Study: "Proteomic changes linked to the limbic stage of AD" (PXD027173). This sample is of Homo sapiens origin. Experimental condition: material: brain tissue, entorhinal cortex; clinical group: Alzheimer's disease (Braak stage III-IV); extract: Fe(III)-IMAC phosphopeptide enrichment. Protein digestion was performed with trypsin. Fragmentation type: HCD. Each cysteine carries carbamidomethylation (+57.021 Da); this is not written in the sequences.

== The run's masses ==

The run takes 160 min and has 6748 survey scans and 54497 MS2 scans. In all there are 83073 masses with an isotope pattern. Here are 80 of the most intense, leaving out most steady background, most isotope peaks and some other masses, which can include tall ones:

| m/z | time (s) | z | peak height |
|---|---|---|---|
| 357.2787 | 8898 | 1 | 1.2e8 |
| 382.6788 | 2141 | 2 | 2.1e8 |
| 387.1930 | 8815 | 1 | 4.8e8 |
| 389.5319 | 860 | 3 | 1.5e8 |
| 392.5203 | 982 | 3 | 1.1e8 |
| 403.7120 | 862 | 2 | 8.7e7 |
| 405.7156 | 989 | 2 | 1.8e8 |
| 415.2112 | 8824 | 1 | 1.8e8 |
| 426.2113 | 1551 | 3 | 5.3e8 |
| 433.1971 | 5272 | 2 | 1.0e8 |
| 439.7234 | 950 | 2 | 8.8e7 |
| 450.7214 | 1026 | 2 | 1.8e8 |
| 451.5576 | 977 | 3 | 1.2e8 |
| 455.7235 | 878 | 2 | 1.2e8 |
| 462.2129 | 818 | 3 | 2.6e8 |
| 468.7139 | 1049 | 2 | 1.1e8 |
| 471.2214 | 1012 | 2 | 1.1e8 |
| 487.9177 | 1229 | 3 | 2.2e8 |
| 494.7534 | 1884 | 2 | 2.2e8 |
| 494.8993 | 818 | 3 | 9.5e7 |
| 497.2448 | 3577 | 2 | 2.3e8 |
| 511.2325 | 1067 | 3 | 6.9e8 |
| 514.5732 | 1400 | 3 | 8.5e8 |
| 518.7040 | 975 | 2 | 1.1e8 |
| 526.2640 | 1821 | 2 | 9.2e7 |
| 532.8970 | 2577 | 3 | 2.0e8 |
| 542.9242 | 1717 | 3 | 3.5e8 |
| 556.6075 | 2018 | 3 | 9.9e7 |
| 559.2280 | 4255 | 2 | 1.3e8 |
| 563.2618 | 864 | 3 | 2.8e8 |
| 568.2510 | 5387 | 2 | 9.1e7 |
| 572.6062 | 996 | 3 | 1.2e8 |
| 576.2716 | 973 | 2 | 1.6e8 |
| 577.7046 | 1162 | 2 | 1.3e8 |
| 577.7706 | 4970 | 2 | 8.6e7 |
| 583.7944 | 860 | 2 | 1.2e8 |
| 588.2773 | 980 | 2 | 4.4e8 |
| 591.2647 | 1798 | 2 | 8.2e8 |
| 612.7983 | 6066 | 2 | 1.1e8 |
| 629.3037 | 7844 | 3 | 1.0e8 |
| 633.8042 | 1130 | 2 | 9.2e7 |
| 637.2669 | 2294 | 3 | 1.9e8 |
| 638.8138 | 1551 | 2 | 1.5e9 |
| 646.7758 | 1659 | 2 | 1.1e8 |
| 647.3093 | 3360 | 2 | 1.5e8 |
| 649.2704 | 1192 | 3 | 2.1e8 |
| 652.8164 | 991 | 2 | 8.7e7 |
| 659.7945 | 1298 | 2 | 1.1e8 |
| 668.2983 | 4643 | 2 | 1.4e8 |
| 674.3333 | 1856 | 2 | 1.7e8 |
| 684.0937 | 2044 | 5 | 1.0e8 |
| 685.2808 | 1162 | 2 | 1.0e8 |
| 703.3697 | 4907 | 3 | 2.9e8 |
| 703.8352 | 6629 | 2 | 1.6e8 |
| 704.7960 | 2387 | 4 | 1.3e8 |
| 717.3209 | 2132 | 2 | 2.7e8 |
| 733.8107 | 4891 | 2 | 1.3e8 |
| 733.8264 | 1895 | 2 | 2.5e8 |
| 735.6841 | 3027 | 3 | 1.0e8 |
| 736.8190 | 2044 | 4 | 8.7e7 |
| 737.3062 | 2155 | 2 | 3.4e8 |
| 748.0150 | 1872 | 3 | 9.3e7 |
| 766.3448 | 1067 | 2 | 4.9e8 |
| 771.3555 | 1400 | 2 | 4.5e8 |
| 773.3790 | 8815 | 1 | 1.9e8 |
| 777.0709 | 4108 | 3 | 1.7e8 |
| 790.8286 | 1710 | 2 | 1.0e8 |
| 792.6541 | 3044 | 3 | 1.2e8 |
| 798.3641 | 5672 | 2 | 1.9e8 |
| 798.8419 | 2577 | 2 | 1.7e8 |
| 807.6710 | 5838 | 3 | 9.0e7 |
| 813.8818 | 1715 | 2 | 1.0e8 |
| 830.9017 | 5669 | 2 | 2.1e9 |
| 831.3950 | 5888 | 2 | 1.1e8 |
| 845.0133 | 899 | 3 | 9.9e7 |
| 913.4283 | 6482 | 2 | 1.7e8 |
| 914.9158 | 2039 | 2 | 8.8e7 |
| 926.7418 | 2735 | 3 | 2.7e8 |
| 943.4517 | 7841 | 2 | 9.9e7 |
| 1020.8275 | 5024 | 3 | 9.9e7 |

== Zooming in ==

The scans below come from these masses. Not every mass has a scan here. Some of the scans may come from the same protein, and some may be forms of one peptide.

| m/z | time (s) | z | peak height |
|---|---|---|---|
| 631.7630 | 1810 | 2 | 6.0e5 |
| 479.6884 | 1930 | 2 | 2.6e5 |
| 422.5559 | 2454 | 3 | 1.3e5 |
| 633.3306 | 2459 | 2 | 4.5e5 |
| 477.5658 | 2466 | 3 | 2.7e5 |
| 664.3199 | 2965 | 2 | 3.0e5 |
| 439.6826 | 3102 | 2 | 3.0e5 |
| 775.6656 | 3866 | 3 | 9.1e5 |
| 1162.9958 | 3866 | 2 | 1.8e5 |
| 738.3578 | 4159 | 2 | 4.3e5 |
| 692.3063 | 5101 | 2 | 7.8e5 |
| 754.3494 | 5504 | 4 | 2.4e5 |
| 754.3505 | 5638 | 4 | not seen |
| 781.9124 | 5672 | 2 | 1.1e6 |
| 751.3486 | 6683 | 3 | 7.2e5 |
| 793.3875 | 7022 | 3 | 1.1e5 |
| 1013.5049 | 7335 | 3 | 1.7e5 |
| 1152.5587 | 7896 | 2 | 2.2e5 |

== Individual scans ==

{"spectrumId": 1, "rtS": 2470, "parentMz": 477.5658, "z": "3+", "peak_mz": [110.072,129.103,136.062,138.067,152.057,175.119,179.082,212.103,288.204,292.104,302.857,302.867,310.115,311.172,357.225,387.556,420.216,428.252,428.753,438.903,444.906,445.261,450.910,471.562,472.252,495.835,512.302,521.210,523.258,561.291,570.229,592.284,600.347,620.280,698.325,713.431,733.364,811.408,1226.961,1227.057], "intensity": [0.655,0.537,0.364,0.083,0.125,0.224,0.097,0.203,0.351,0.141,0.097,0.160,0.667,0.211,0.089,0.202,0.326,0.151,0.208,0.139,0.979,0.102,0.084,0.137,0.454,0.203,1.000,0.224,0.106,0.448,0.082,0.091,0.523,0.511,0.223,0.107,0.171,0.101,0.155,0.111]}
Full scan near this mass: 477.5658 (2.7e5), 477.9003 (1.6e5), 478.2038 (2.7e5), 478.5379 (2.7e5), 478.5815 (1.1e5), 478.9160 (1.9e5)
Fragment matches: 512.302 -> y9-98^2, 444.906 -> precursor-98^3, 310.115 -> b3, 110.072 -> immonium H, 600.347 -> y5-98, 620.280 -> b6, 472.252 -> y4-98, 561.291 -> y9^2, 288.204 -> y2, 420.216 -> y10^3, 521.210 -> b5, 175.119 -> y1, 698.325 -> y5, 311.172 -> internal PNV, 212.103 -> internal PN, 733.364 -> b7, 292.104 -> b3-18, 471.562 -> precursor-18^3, 713.431 -> y6-98, 523.258 -> b10-98^2, 811.408 -> y6, 592.284 -> a6, 357.225 -> y3-98, 570.229 -> y4
Best hit: DGHPNVLKDS[Phospho]LR - 99%
Source protein: Huntingtin-interacting protein 1 (HIP1, O00291)

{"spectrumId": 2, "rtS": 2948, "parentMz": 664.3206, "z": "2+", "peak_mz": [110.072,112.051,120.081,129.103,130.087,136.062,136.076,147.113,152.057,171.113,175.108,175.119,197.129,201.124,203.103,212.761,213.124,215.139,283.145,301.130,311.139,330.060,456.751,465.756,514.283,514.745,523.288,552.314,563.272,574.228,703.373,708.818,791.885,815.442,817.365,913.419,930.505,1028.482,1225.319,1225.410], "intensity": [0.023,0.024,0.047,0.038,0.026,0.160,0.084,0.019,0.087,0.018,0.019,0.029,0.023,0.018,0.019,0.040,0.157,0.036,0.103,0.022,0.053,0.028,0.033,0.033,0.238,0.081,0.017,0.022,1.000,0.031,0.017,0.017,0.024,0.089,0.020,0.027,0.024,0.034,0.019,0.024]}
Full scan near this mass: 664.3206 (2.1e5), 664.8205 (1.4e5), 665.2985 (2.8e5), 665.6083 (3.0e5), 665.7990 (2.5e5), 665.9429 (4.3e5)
Fragment matches: 563.272 -> y10^2, 514.283 -> y10-98^2, 213.124 -> y2, 514.745 -> y9^2, 1028.482 -> y9, 465.756 -> b9-18^2, 574.228 -> y5, 913.419 -> y8-18, 930.505 -> b9-18, 552.314 -> internal PPTQK, 175.108 -> a2, 203.103 -> b2
Best hit: TTPPTQKPPS[Phospho]PP - 75%
Source protein: Abl interactor 2 (ABI2, Q9NYB9), if the peptide is right

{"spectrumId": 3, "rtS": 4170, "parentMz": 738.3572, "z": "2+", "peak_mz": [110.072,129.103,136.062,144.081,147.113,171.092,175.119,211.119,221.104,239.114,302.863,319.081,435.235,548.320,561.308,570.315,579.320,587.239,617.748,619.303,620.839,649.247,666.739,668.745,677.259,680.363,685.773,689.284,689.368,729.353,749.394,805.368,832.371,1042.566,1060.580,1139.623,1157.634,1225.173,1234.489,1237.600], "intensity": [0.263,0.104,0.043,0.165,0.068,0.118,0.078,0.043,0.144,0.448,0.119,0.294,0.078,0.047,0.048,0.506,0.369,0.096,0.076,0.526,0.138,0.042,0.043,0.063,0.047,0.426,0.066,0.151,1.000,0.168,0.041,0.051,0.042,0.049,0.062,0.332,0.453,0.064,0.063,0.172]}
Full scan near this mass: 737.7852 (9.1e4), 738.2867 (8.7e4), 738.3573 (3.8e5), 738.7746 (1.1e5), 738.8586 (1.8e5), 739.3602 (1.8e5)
Fragment matches: 689.368 -> precursor-98^2, 619.303 -> y11^2, 570.315 -> y11-98^2, 239.114 -> b2, 1139.623 -> y11-98, 110.072 -> immonium H, 1237.600 -> y11, 729.353 -> precursor-18^2, 221.104 -> b2-18, 620.839 -> y12-98^2, 175.119 -> y1, 435.235 -> y3, 1042.566 -> y10-98, 548.320 -> y4, 211.119 -> a2, 749.394 -> y7
Best hit: HTPPT[Phospho]IGGSLPYR - 80% or HT[Phospho]PPTIGGSLPYR - 15%
The site of the modification is ambiguous.
Source protein: Abl interactor 2 (ABI2, Q9NYB9)

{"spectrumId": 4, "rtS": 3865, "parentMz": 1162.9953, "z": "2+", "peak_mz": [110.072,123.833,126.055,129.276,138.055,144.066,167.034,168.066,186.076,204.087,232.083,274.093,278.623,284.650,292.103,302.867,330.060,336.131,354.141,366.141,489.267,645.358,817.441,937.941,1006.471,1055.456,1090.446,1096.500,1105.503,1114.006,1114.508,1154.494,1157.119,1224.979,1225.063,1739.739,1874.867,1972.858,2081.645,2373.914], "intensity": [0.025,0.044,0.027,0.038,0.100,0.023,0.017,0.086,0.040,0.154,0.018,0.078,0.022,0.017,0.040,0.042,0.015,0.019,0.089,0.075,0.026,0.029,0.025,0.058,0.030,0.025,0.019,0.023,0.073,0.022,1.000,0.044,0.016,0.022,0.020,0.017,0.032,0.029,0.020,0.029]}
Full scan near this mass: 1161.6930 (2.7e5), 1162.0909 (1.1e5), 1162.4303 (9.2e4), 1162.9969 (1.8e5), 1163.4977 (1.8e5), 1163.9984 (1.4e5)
Fragment matches: 354.141 -> b3, 1154.494 -> precursor-17^2, 645.358 -> y6, 489.267 -> y4, 817.441 -> y8, 110.072 -> immonium H, 1114.006 -> precursor-98^2, 336.131 -> b3-18
Best hit: SEHPESSLSS[Phospho]EEETAGVENVK - 20% or SEHPESSLS[Phospho]SEEETAGVENVK - 15% or SEHPESS[Phospho]LSSEEETAGVENVK - 10% or SEHPES[Phospho]SLSSEEETAGVENVK - 10%
The site of the modification is ambiguous.
Source protein: Receptor-type tyrosine-protein phosphatase N2 (PTPRN2, Q92932), if the peptide is right

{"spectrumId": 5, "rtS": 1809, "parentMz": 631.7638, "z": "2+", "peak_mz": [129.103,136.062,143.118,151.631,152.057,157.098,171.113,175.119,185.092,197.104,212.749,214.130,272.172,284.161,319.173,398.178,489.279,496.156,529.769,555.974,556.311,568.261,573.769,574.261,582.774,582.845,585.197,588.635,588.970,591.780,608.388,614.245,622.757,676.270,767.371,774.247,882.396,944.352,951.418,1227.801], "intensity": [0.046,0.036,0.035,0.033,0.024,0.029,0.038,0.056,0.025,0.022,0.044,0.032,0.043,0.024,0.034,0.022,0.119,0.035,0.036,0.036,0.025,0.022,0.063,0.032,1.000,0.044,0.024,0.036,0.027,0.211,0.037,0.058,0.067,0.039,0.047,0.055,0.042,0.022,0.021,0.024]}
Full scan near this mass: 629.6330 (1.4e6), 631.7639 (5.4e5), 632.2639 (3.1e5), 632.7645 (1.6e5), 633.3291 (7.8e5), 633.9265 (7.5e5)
Fragment matches: 582.774 -> precursor-98^2, 489.279 -> y5, 622.757 -> precursor-18^2, 175.119 -> y1, 774.247 -> b6, 767.371 -> y7, 882.396 -> y8, 676.270 -> b6-98, 171.113 -> internal GI, 496.156 -> b4, 143.118 -> internal GI-28, 319.173 -> y3, 214.130 -> b2, 944.352 -> b8, 197.104 -> b2-17, 398.178 -> b4-98, 951.418 -> y9-98
Best hit: GRS[Phospho]DYDGIGSR - 99%
Source protein: ATP-dependent RNA helicase DDX3X (DDX3X, O00571)

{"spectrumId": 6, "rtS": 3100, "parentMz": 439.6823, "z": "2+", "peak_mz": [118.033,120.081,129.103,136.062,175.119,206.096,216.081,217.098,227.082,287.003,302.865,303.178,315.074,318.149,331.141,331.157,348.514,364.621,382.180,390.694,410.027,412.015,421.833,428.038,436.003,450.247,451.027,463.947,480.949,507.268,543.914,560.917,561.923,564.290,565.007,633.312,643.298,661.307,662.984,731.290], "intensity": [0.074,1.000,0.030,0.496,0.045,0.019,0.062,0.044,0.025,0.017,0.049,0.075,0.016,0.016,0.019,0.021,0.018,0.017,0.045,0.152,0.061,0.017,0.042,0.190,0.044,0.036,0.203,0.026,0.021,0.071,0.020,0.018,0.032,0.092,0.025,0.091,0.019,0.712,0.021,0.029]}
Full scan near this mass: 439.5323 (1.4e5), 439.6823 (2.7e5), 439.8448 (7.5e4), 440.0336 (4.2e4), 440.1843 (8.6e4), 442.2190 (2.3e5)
Fragment matches: 120.081 -> immonium F, 390.694 -> precursor-98^2, 564.290 -> y6, 633.312 -> y7-98, 303.178 -> y3, 507.268 -> y5, 175.119 -> y1, 217.098 -> b2-98, 450.247 -> y4, 731.290 -> y7, 331.141 -> b4-98, 315.074 -> b2
Best hit: FS[Phospho]GGFGAR - 99%
Source protein: ATP-dependent RNA helicase DDX3X (DDX3X, O00571) (or a close relative)

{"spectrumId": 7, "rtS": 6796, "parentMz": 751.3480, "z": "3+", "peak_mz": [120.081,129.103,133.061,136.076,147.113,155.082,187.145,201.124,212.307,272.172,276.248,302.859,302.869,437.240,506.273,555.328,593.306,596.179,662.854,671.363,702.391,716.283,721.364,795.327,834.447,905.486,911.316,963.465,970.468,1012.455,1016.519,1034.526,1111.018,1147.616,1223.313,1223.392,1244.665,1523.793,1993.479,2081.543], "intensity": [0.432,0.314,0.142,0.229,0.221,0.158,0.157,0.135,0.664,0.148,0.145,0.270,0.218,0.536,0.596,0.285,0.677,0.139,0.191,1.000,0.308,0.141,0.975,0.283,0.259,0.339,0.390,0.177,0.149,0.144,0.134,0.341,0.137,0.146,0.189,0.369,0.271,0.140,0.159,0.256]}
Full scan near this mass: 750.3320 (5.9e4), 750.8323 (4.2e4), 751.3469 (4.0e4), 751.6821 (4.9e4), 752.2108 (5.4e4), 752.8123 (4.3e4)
Fragment matches: 671.363 -> y12^2, 721.364 -> y6, 593.306 -> y5, 506.273 -> y4, 437.240 -> internal PPLE, 120.081 -> immonium F, 911.316 -> b9, 1034.526 -> y9, 905.486 -> y8, 1244.665 -> y11, 834.447 -> y7, 662.854 -> y12-17^2, 1147.616 -> y10, 1016.519 -> y9-18
Best hit: EASS[Phospho]PSSANPPLEALQSPSFR - 55% or EAS[Phospho]SPSSANPPLEALQSPSFR - 10% or EASSPS[Phospho]SANPPLEALQSPSFR - 10% or EASSPSS[Phospho]ANPPLEALQSPSFR - 10%
The site of the modification is ambiguous.
Source protein: Synaptotagmin-6 (SYT6, Q5T7P8)

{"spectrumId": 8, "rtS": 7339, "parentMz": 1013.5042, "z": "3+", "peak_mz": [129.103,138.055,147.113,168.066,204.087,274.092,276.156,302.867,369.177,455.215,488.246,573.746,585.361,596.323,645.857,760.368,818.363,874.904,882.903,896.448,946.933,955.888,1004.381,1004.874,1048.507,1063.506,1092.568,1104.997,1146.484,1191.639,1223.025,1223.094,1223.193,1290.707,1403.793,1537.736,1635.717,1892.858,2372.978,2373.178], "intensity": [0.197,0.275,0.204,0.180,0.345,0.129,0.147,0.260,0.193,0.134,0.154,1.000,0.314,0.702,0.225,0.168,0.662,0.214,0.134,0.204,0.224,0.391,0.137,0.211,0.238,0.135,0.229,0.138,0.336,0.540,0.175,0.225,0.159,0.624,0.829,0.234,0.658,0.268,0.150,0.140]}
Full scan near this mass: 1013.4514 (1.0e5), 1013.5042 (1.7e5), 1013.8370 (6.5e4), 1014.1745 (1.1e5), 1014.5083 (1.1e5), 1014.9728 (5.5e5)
Fragment matches: 1403.793 -> b14, 596.323 -> b12^2, 818.363 -> y15^2, 1635.717 -> y15, 1290.707 -> b13, 1191.639 -> b12, 585.361 -> y5, 1537.736 -> y15-98, 1092.568 -> b11, 645.857 -> b13^2, 874.904 -> y16^2, 147.113 -> y1, 896.448 -> b9, 129.103 -> y1-18, 369.177 -> internal PAEA, 488.246 -> b10-18^2, 276.156 -> y2
Best hit: ASALSEHISPVVVIPAEASS[Phospho]PDSEPVLEK - 55% or ASALSEHISPVVVIPAEAS[Phospho]SPDSEPVLEK - 25% or ASALSEHISPVVVIPAEASSPDS[Phospho]EPVLEK - 10%
The site of the modification is ambiguous.
Source protein: Huntingtin-interacting protein 1 (HIP1, O00291)

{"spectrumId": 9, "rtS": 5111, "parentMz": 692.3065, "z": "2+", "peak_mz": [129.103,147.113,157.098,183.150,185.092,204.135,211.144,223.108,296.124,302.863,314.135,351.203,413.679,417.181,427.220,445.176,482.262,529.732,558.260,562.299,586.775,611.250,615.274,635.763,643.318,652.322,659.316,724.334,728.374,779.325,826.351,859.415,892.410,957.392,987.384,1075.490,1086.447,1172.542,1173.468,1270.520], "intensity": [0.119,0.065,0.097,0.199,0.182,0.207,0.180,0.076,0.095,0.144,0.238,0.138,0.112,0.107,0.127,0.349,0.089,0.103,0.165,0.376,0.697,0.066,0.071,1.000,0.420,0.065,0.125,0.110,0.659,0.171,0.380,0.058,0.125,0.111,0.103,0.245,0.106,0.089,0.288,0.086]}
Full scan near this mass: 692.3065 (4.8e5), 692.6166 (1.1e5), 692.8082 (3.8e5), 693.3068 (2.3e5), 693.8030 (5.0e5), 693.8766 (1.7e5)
Fragment matches: 635.763 -> y11^2, 586.775 -> y11-98^2, 728.374 -> y7-98, 643.318 -> precursor-98^2, 826.351 -> y7, 562.299 -> y5, 445.176 -> internal PSEM, 1173.468 -> y10, 1075.490 -> y10-98, 314.135 -> internal PSE, 204.135 -> y2, 183.150 -> a2, 185.092 -> internal PS, 211.144 -> b2, 558.260 -> b5, 351.203 -> y3, 427.220 -> b4, 129.103 -> y1-18, 413.679 -> y7^2, 957.392 -> y8, 724.334 -> b7-98, 157.098 -> internal PS-28, 296.124 -> internal PSE-18, 1172.542 -> y11-98, 1270.520 -> y11, 147.113 -> y1, 859.415 -> y8-98
Best hit: IPSEMPS[Phospho]PNFGK - 99%
Source protein: Sodium-dependent neutral amino acid transporter B(0)AT2 (SLC6A15, Q9H2J7)

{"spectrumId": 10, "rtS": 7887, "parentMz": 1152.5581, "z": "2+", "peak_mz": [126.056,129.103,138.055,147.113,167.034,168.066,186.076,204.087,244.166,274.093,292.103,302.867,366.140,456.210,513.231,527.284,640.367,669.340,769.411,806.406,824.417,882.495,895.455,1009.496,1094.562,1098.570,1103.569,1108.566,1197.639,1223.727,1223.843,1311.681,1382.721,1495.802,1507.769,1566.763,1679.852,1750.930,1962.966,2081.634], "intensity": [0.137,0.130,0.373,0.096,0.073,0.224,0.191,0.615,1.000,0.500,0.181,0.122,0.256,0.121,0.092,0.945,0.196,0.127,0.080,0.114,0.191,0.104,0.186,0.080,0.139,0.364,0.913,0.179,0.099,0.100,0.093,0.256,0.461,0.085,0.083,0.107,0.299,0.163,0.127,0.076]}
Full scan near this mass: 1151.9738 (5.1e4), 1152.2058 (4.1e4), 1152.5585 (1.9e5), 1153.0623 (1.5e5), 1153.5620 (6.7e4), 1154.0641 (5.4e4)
Fragment matches: 244.166 -> y2, 527.284 -> y5, 1103.569 -> precursor-98^2, 1382.721 -> y13, 1098.570 -> y10, 1679.852 -> b17-98, 1311.681 -> y12, 640.367 -> y6, 824.417 -> b9-98, 895.455 -> b10-98, 1108.566 -> b12-98, 1750.930 -> y17, 129.103 -> y1-18, 1962.966 -> b20-98, 456.210 -> b5-98, 1566.763 -> b16-98, 882.495 -> y8, 1197.639 -> y11, 147.113 -> y1, 513.231 -> b6-98, 1495.802 -> y14, 1009.496 -> b11-98, 769.411 -> y7
Best hit: LS[Phospho]SGEGPTLANVSELELPADPK - 50% or LSS[Phospho]GEGPTLANVSELELPADPK - 45%
The site of the modification is ambiguous.
Source protein: Fibroblast growth factor receptor 3 (FGFR3, P22607)

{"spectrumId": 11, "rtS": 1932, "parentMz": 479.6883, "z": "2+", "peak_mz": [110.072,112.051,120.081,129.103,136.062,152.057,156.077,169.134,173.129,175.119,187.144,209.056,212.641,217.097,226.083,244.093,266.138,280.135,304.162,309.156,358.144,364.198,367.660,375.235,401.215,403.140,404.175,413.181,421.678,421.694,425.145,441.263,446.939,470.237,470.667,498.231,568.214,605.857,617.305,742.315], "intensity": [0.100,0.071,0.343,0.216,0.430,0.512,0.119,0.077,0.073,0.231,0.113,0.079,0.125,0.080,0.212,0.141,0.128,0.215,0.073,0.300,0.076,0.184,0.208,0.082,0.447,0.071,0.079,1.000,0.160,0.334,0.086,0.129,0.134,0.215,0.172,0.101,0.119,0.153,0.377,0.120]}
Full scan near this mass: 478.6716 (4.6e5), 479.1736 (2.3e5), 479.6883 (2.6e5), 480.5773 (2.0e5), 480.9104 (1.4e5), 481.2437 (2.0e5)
Fragment matches: 401.215 -> y3, 617.305 -> y5-98, 120.081 -> immonium F, 309.156 -> y5-98^2, 175.119 -> y1, 470.237 -> y4-98, 226.083 -> b2-18, 244.093 -> b2, 568.214 -> y4, 358.144 -> y5^2, 304.162 -> y2
Best hit: ENFS[Phospho]PER - 95%
Source protein: E3 ubiquitin-protein ligase RBBP6 (RBBP6, Q7Z6E9)

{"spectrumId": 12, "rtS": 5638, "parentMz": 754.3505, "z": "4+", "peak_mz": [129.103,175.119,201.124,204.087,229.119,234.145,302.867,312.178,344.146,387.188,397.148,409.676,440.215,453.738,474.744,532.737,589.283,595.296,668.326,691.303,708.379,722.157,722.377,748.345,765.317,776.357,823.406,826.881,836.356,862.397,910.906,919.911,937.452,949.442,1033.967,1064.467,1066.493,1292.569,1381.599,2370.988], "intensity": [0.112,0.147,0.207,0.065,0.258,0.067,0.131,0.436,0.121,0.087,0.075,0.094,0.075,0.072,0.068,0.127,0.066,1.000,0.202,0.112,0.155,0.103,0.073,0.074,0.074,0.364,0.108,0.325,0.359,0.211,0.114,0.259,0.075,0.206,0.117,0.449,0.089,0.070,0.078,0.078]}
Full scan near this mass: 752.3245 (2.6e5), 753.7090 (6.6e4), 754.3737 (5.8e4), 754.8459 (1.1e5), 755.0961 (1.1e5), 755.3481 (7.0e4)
Fragment matches: 1064.467 -> b10, 312.178 -> y2, 836.356 -> b8, 949.442 -> b9, 175.119 -> y1, 532.737 -> b10^2, 344.146 -> internal DID, 409.676 -> b8-18^2, 387.188 -> internal SAID, 440.215 -> internal NDIP, 397.148 -> b3, 765.317 -> b7, 1292.569 -> b12, 589.283 -> b11^2
Best hit: KST[Phospho]PPSSAIDIDATGLDAEENDIPANHR - 50% or KS[Phospho]TPPSSAIDIDATGLDAEENDIPANHR - 40%
The site of the modification is ambiguous.
Source protein: Voltage-dependent L-type calcium channel subunit beta-2 (CACNB2, Q08289)

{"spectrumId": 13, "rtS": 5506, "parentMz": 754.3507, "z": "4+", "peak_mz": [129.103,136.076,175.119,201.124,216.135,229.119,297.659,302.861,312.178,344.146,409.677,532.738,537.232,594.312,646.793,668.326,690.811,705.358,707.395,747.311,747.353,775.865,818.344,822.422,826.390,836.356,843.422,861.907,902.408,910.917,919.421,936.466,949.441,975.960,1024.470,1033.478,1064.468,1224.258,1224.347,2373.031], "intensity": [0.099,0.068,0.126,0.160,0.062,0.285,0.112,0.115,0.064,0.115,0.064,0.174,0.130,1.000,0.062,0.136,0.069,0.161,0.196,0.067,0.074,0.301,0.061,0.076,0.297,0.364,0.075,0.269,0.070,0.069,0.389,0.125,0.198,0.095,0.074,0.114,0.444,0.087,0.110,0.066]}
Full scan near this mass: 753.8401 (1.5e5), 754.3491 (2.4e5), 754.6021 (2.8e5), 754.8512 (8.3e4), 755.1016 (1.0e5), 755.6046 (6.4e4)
Fragment matches: 594.312 -> y5, 1064.468 -> b10, 919.421 -> y17^2, 836.356 -> b8, 775.865 -> y14^2, 826.390 -> y15^2, 229.119 -> internal ID, 861.907 -> y16^2, 949.441 -> b9, 707.395 -> y6, 532.738 -> b10^2, 201.124 -> internal ID-28, 175.119 -> y1, 936.466 -> y8, 344.146 -> internal DID, 1033.478 -> y19^2, 297.659 -> y5^2, 975.960 -> y18^2, 822.422 -> y7, 1024.470 -> y19-18^2, 747.353 -> y13^2, 902.408 -> b18-17^2, 690.811 -> y12^2, 910.917 -> b18^2, 747.311 -> b7-18, 409.677 -> b8-18^2, 312.178 -> y2, 216.135 -> b2, 646.793 -> b12^2, 818.344 -> b8-18
Best hit: KST[Phospho]PPSSAIDIDATGLDAEENDIPANHR - 80% or KSTPPS[Phospho]SAIDIDATGLDAEENDIPANHR - 10% or KS[Phospho]TPPSSAIDIDATGLDAEENDIPANHR - 5%
The site of the modification is ambiguous.
Source protein: Voltage-dependent L-type calcium channel subunit beta-2 (CACNB2, Q08289)

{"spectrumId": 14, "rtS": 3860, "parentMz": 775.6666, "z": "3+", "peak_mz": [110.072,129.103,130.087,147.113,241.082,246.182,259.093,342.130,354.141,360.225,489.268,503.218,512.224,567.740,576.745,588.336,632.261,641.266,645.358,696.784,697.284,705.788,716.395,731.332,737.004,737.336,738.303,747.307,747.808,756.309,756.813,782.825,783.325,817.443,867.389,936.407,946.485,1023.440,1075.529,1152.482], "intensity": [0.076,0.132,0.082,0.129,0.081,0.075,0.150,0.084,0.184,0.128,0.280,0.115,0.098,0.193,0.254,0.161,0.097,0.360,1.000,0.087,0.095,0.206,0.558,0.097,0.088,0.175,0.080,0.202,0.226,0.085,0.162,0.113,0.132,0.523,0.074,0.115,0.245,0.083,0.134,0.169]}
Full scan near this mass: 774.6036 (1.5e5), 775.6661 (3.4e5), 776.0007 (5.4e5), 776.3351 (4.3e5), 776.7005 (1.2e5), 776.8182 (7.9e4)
Fragment matches: 645.358 -> y6, 716.395 -> y7, 817.443 -> y8, 641.266 -> b12-98^2, 489.268 -> y4, 576.745 -> b11-98^2, 946.485 -> y9, 705.788 -> b13-98^2, 354.141 -> b3, 1152.482 -> b11-98, 588.336 -> y5, 259.093 -> internal EE, 1075.529 -> y10, 129.103 -> y1-18, 147.113 -> y1, 360.225 -> y3, 936.407 -> b9-98, 512.224 -> b10-98^2, 756.309 -> b14-98^2, 1023.440 -> b10-98, 130.087 -> y1-17, 241.082 -> internal EE-18, 110.072 -> immonium H, 246.182 -> y2, 867.389 -> b8
Best hit: SEHPESSLS[Phospho]SEEETAGVENVK - 70% or SEHPESSLSS[Phospho]EEETAGVENVK - 15% or SEHPESS[Phospho]LSSEEETAGVENVK - 10% or SEHPES[Phospho]SLSSEEETAGVENVK - 5%
The site of the modification is ambiguous.
Source protein: Receptor-type tyrosine-protein phosphatase N2 (PTPRN2, Q92932)

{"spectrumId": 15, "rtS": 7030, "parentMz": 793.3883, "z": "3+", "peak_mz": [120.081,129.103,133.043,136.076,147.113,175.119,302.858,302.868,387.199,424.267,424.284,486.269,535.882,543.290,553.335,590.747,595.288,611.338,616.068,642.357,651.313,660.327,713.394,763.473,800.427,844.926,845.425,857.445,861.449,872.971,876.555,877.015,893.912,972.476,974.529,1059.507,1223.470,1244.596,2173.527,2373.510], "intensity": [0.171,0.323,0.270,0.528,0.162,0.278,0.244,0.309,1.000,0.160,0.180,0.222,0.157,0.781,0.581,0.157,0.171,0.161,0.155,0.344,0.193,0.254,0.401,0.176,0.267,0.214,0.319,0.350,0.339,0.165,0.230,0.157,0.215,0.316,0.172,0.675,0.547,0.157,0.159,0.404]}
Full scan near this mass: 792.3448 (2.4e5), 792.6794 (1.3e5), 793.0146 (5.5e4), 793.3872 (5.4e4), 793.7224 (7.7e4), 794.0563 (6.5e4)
Fragment matches: 387.199 -> y3, 543.290 -> y5, 1059.507 -> y11, 553.335 -> b5-98, 713.394 -> y7, 857.445 -> y9, 642.357 -> y6, 861.449 -> b7, 972.476 -> y10, 175.119 -> y1, 133.043 -> immonium C(cam), 800.427 -> y8, 660.327 -> b11^2, 876.555 -> b8-98, 486.269 -> y4, 651.313 -> b5, 763.473 -> b7-98, 974.529 -> b8, 611.338 -> b11-98^2, 1244.596 -> y13
Best hit: KEIS[Phospho]LPILCNASN[Deamidated]GSAVGVPDR - 90%
Source protein: SH3 and PX domain-containing protein 2A (SH3PXD2A, Q5TCZ1)

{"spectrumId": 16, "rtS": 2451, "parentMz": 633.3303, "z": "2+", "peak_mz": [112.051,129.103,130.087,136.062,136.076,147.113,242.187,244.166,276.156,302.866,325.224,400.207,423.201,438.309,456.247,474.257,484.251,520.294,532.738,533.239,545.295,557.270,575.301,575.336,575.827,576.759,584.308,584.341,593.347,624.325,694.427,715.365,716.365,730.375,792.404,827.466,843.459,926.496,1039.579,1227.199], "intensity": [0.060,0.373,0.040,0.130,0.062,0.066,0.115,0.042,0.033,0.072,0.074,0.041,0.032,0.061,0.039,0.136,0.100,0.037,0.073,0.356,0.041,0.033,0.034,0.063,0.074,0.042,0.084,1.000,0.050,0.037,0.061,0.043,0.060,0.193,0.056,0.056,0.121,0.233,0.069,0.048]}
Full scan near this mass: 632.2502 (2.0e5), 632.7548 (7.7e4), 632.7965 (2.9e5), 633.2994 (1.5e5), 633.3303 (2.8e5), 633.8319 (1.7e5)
Fragment matches: 584.341 -> precursor-98^2, 129.103 -> y1-18, 926.496 -> y9-98, 730.375 -> y7, 474.257 -> y4, 843.459 -> y8, 242.187 -> b2, 325.224 -> b3-98, 1039.579 -> y10-98, 147.113 -> y1, 694.427 -> b7-98, 438.309 -> b4-98, 792.404 -> b7, 545.295 -> y5, 130.087 -> y1-17, 456.247 -> y4-18, 624.325 -> precursor-18^2, 520.294 -> y10-98^2, 575.301 -> b5-18, 276.156 -> y2, 423.201 -> b3
Best hit: KIT[Phospho]IGQAPTEK - 99%
Source protein: C-1-tetrahydrofolate synthase, cytoplasmic (MTHFD1, P11586)

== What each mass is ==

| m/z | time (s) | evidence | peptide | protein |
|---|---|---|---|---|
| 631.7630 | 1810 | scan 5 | GRS[Phospho]DYDGIGSR | DDX3X |
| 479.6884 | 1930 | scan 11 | ENFS[Phospho]PER | RBBP6 |
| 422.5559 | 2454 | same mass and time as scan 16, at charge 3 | KIT[Phospho]IGQAPTEK | MTHFD1 |
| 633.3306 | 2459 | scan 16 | KIT[Phospho]IGQAPTEK | MTHFD1 |
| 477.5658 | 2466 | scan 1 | DGHPNVLKDS[Phospho]LR | HIP1 |
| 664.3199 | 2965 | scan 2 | TTPPTQKPPS[Phospho]PP (uncertain) | ABI2, if the peptide is right |
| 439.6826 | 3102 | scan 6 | FS[Phospho]GGFGAR | DDX3X (or a close relative) |
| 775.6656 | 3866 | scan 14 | SEHPESSLS[Phospho]SEEETAGVENVK (site uncertain) | PTPRN2 |
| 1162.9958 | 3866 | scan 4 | SEHPESSLSS[Phospho]EEETAGVENVK (only a guess) | PTPRN2, if the peptide is right |
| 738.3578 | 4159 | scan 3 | HTPPT[Phospho]IGGSLPYR (site uncertain) | ABI2 |
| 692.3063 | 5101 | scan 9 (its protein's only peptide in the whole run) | IPSEMPS[Phospho]PNFGK | SLC6A15 (rests on one peptide) |
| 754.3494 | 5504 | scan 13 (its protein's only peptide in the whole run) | KST[Phospho]PPSSAIDIDATGLDAEENDIPANHR (site uncertain) | CACNB2 (rests on one peptide) |
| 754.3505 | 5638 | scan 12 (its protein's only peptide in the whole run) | KST[Phospho]PPSSAIDIDATGLDAEENDIPANHR (site uncertain) | CACNB2 (rests on one peptide) |
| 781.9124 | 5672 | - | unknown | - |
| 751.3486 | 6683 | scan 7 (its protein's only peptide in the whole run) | EASS[Phospho]PSSANPPLEALQSPSFR (site uncertain) | SYT6 (rests on one peptide) |
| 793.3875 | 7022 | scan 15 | KEIS[Phospho]LPILCNASN[Deamidated]GSAVGVPDR | SH3PXD2A |
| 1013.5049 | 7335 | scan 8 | ASALSEHISPVVVIPAEASS[Phospho]PDSEPVLEK (site uncertain) | HIP1 |
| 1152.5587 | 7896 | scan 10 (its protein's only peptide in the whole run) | LS[Phospho]SGEGPTLANVSELELPADPK (site uncertain) | FGFR3 (rests on one peptide) |

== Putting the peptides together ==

- Scans 1 and 8: 2 peptides of Huntingtin-interacting protein 1 (HIP1, O00291). These scans cover residues 105-116 and 301-329 of its 1037 residues.
- Scans 5 and 6: 2 peptides of ATP-dependent RNA helicase DDX3X (DDX3X, O00571). These scans cover residues 100-110 and 593-600 of its 662 residues. 1 of the peptides could also come from a close relative.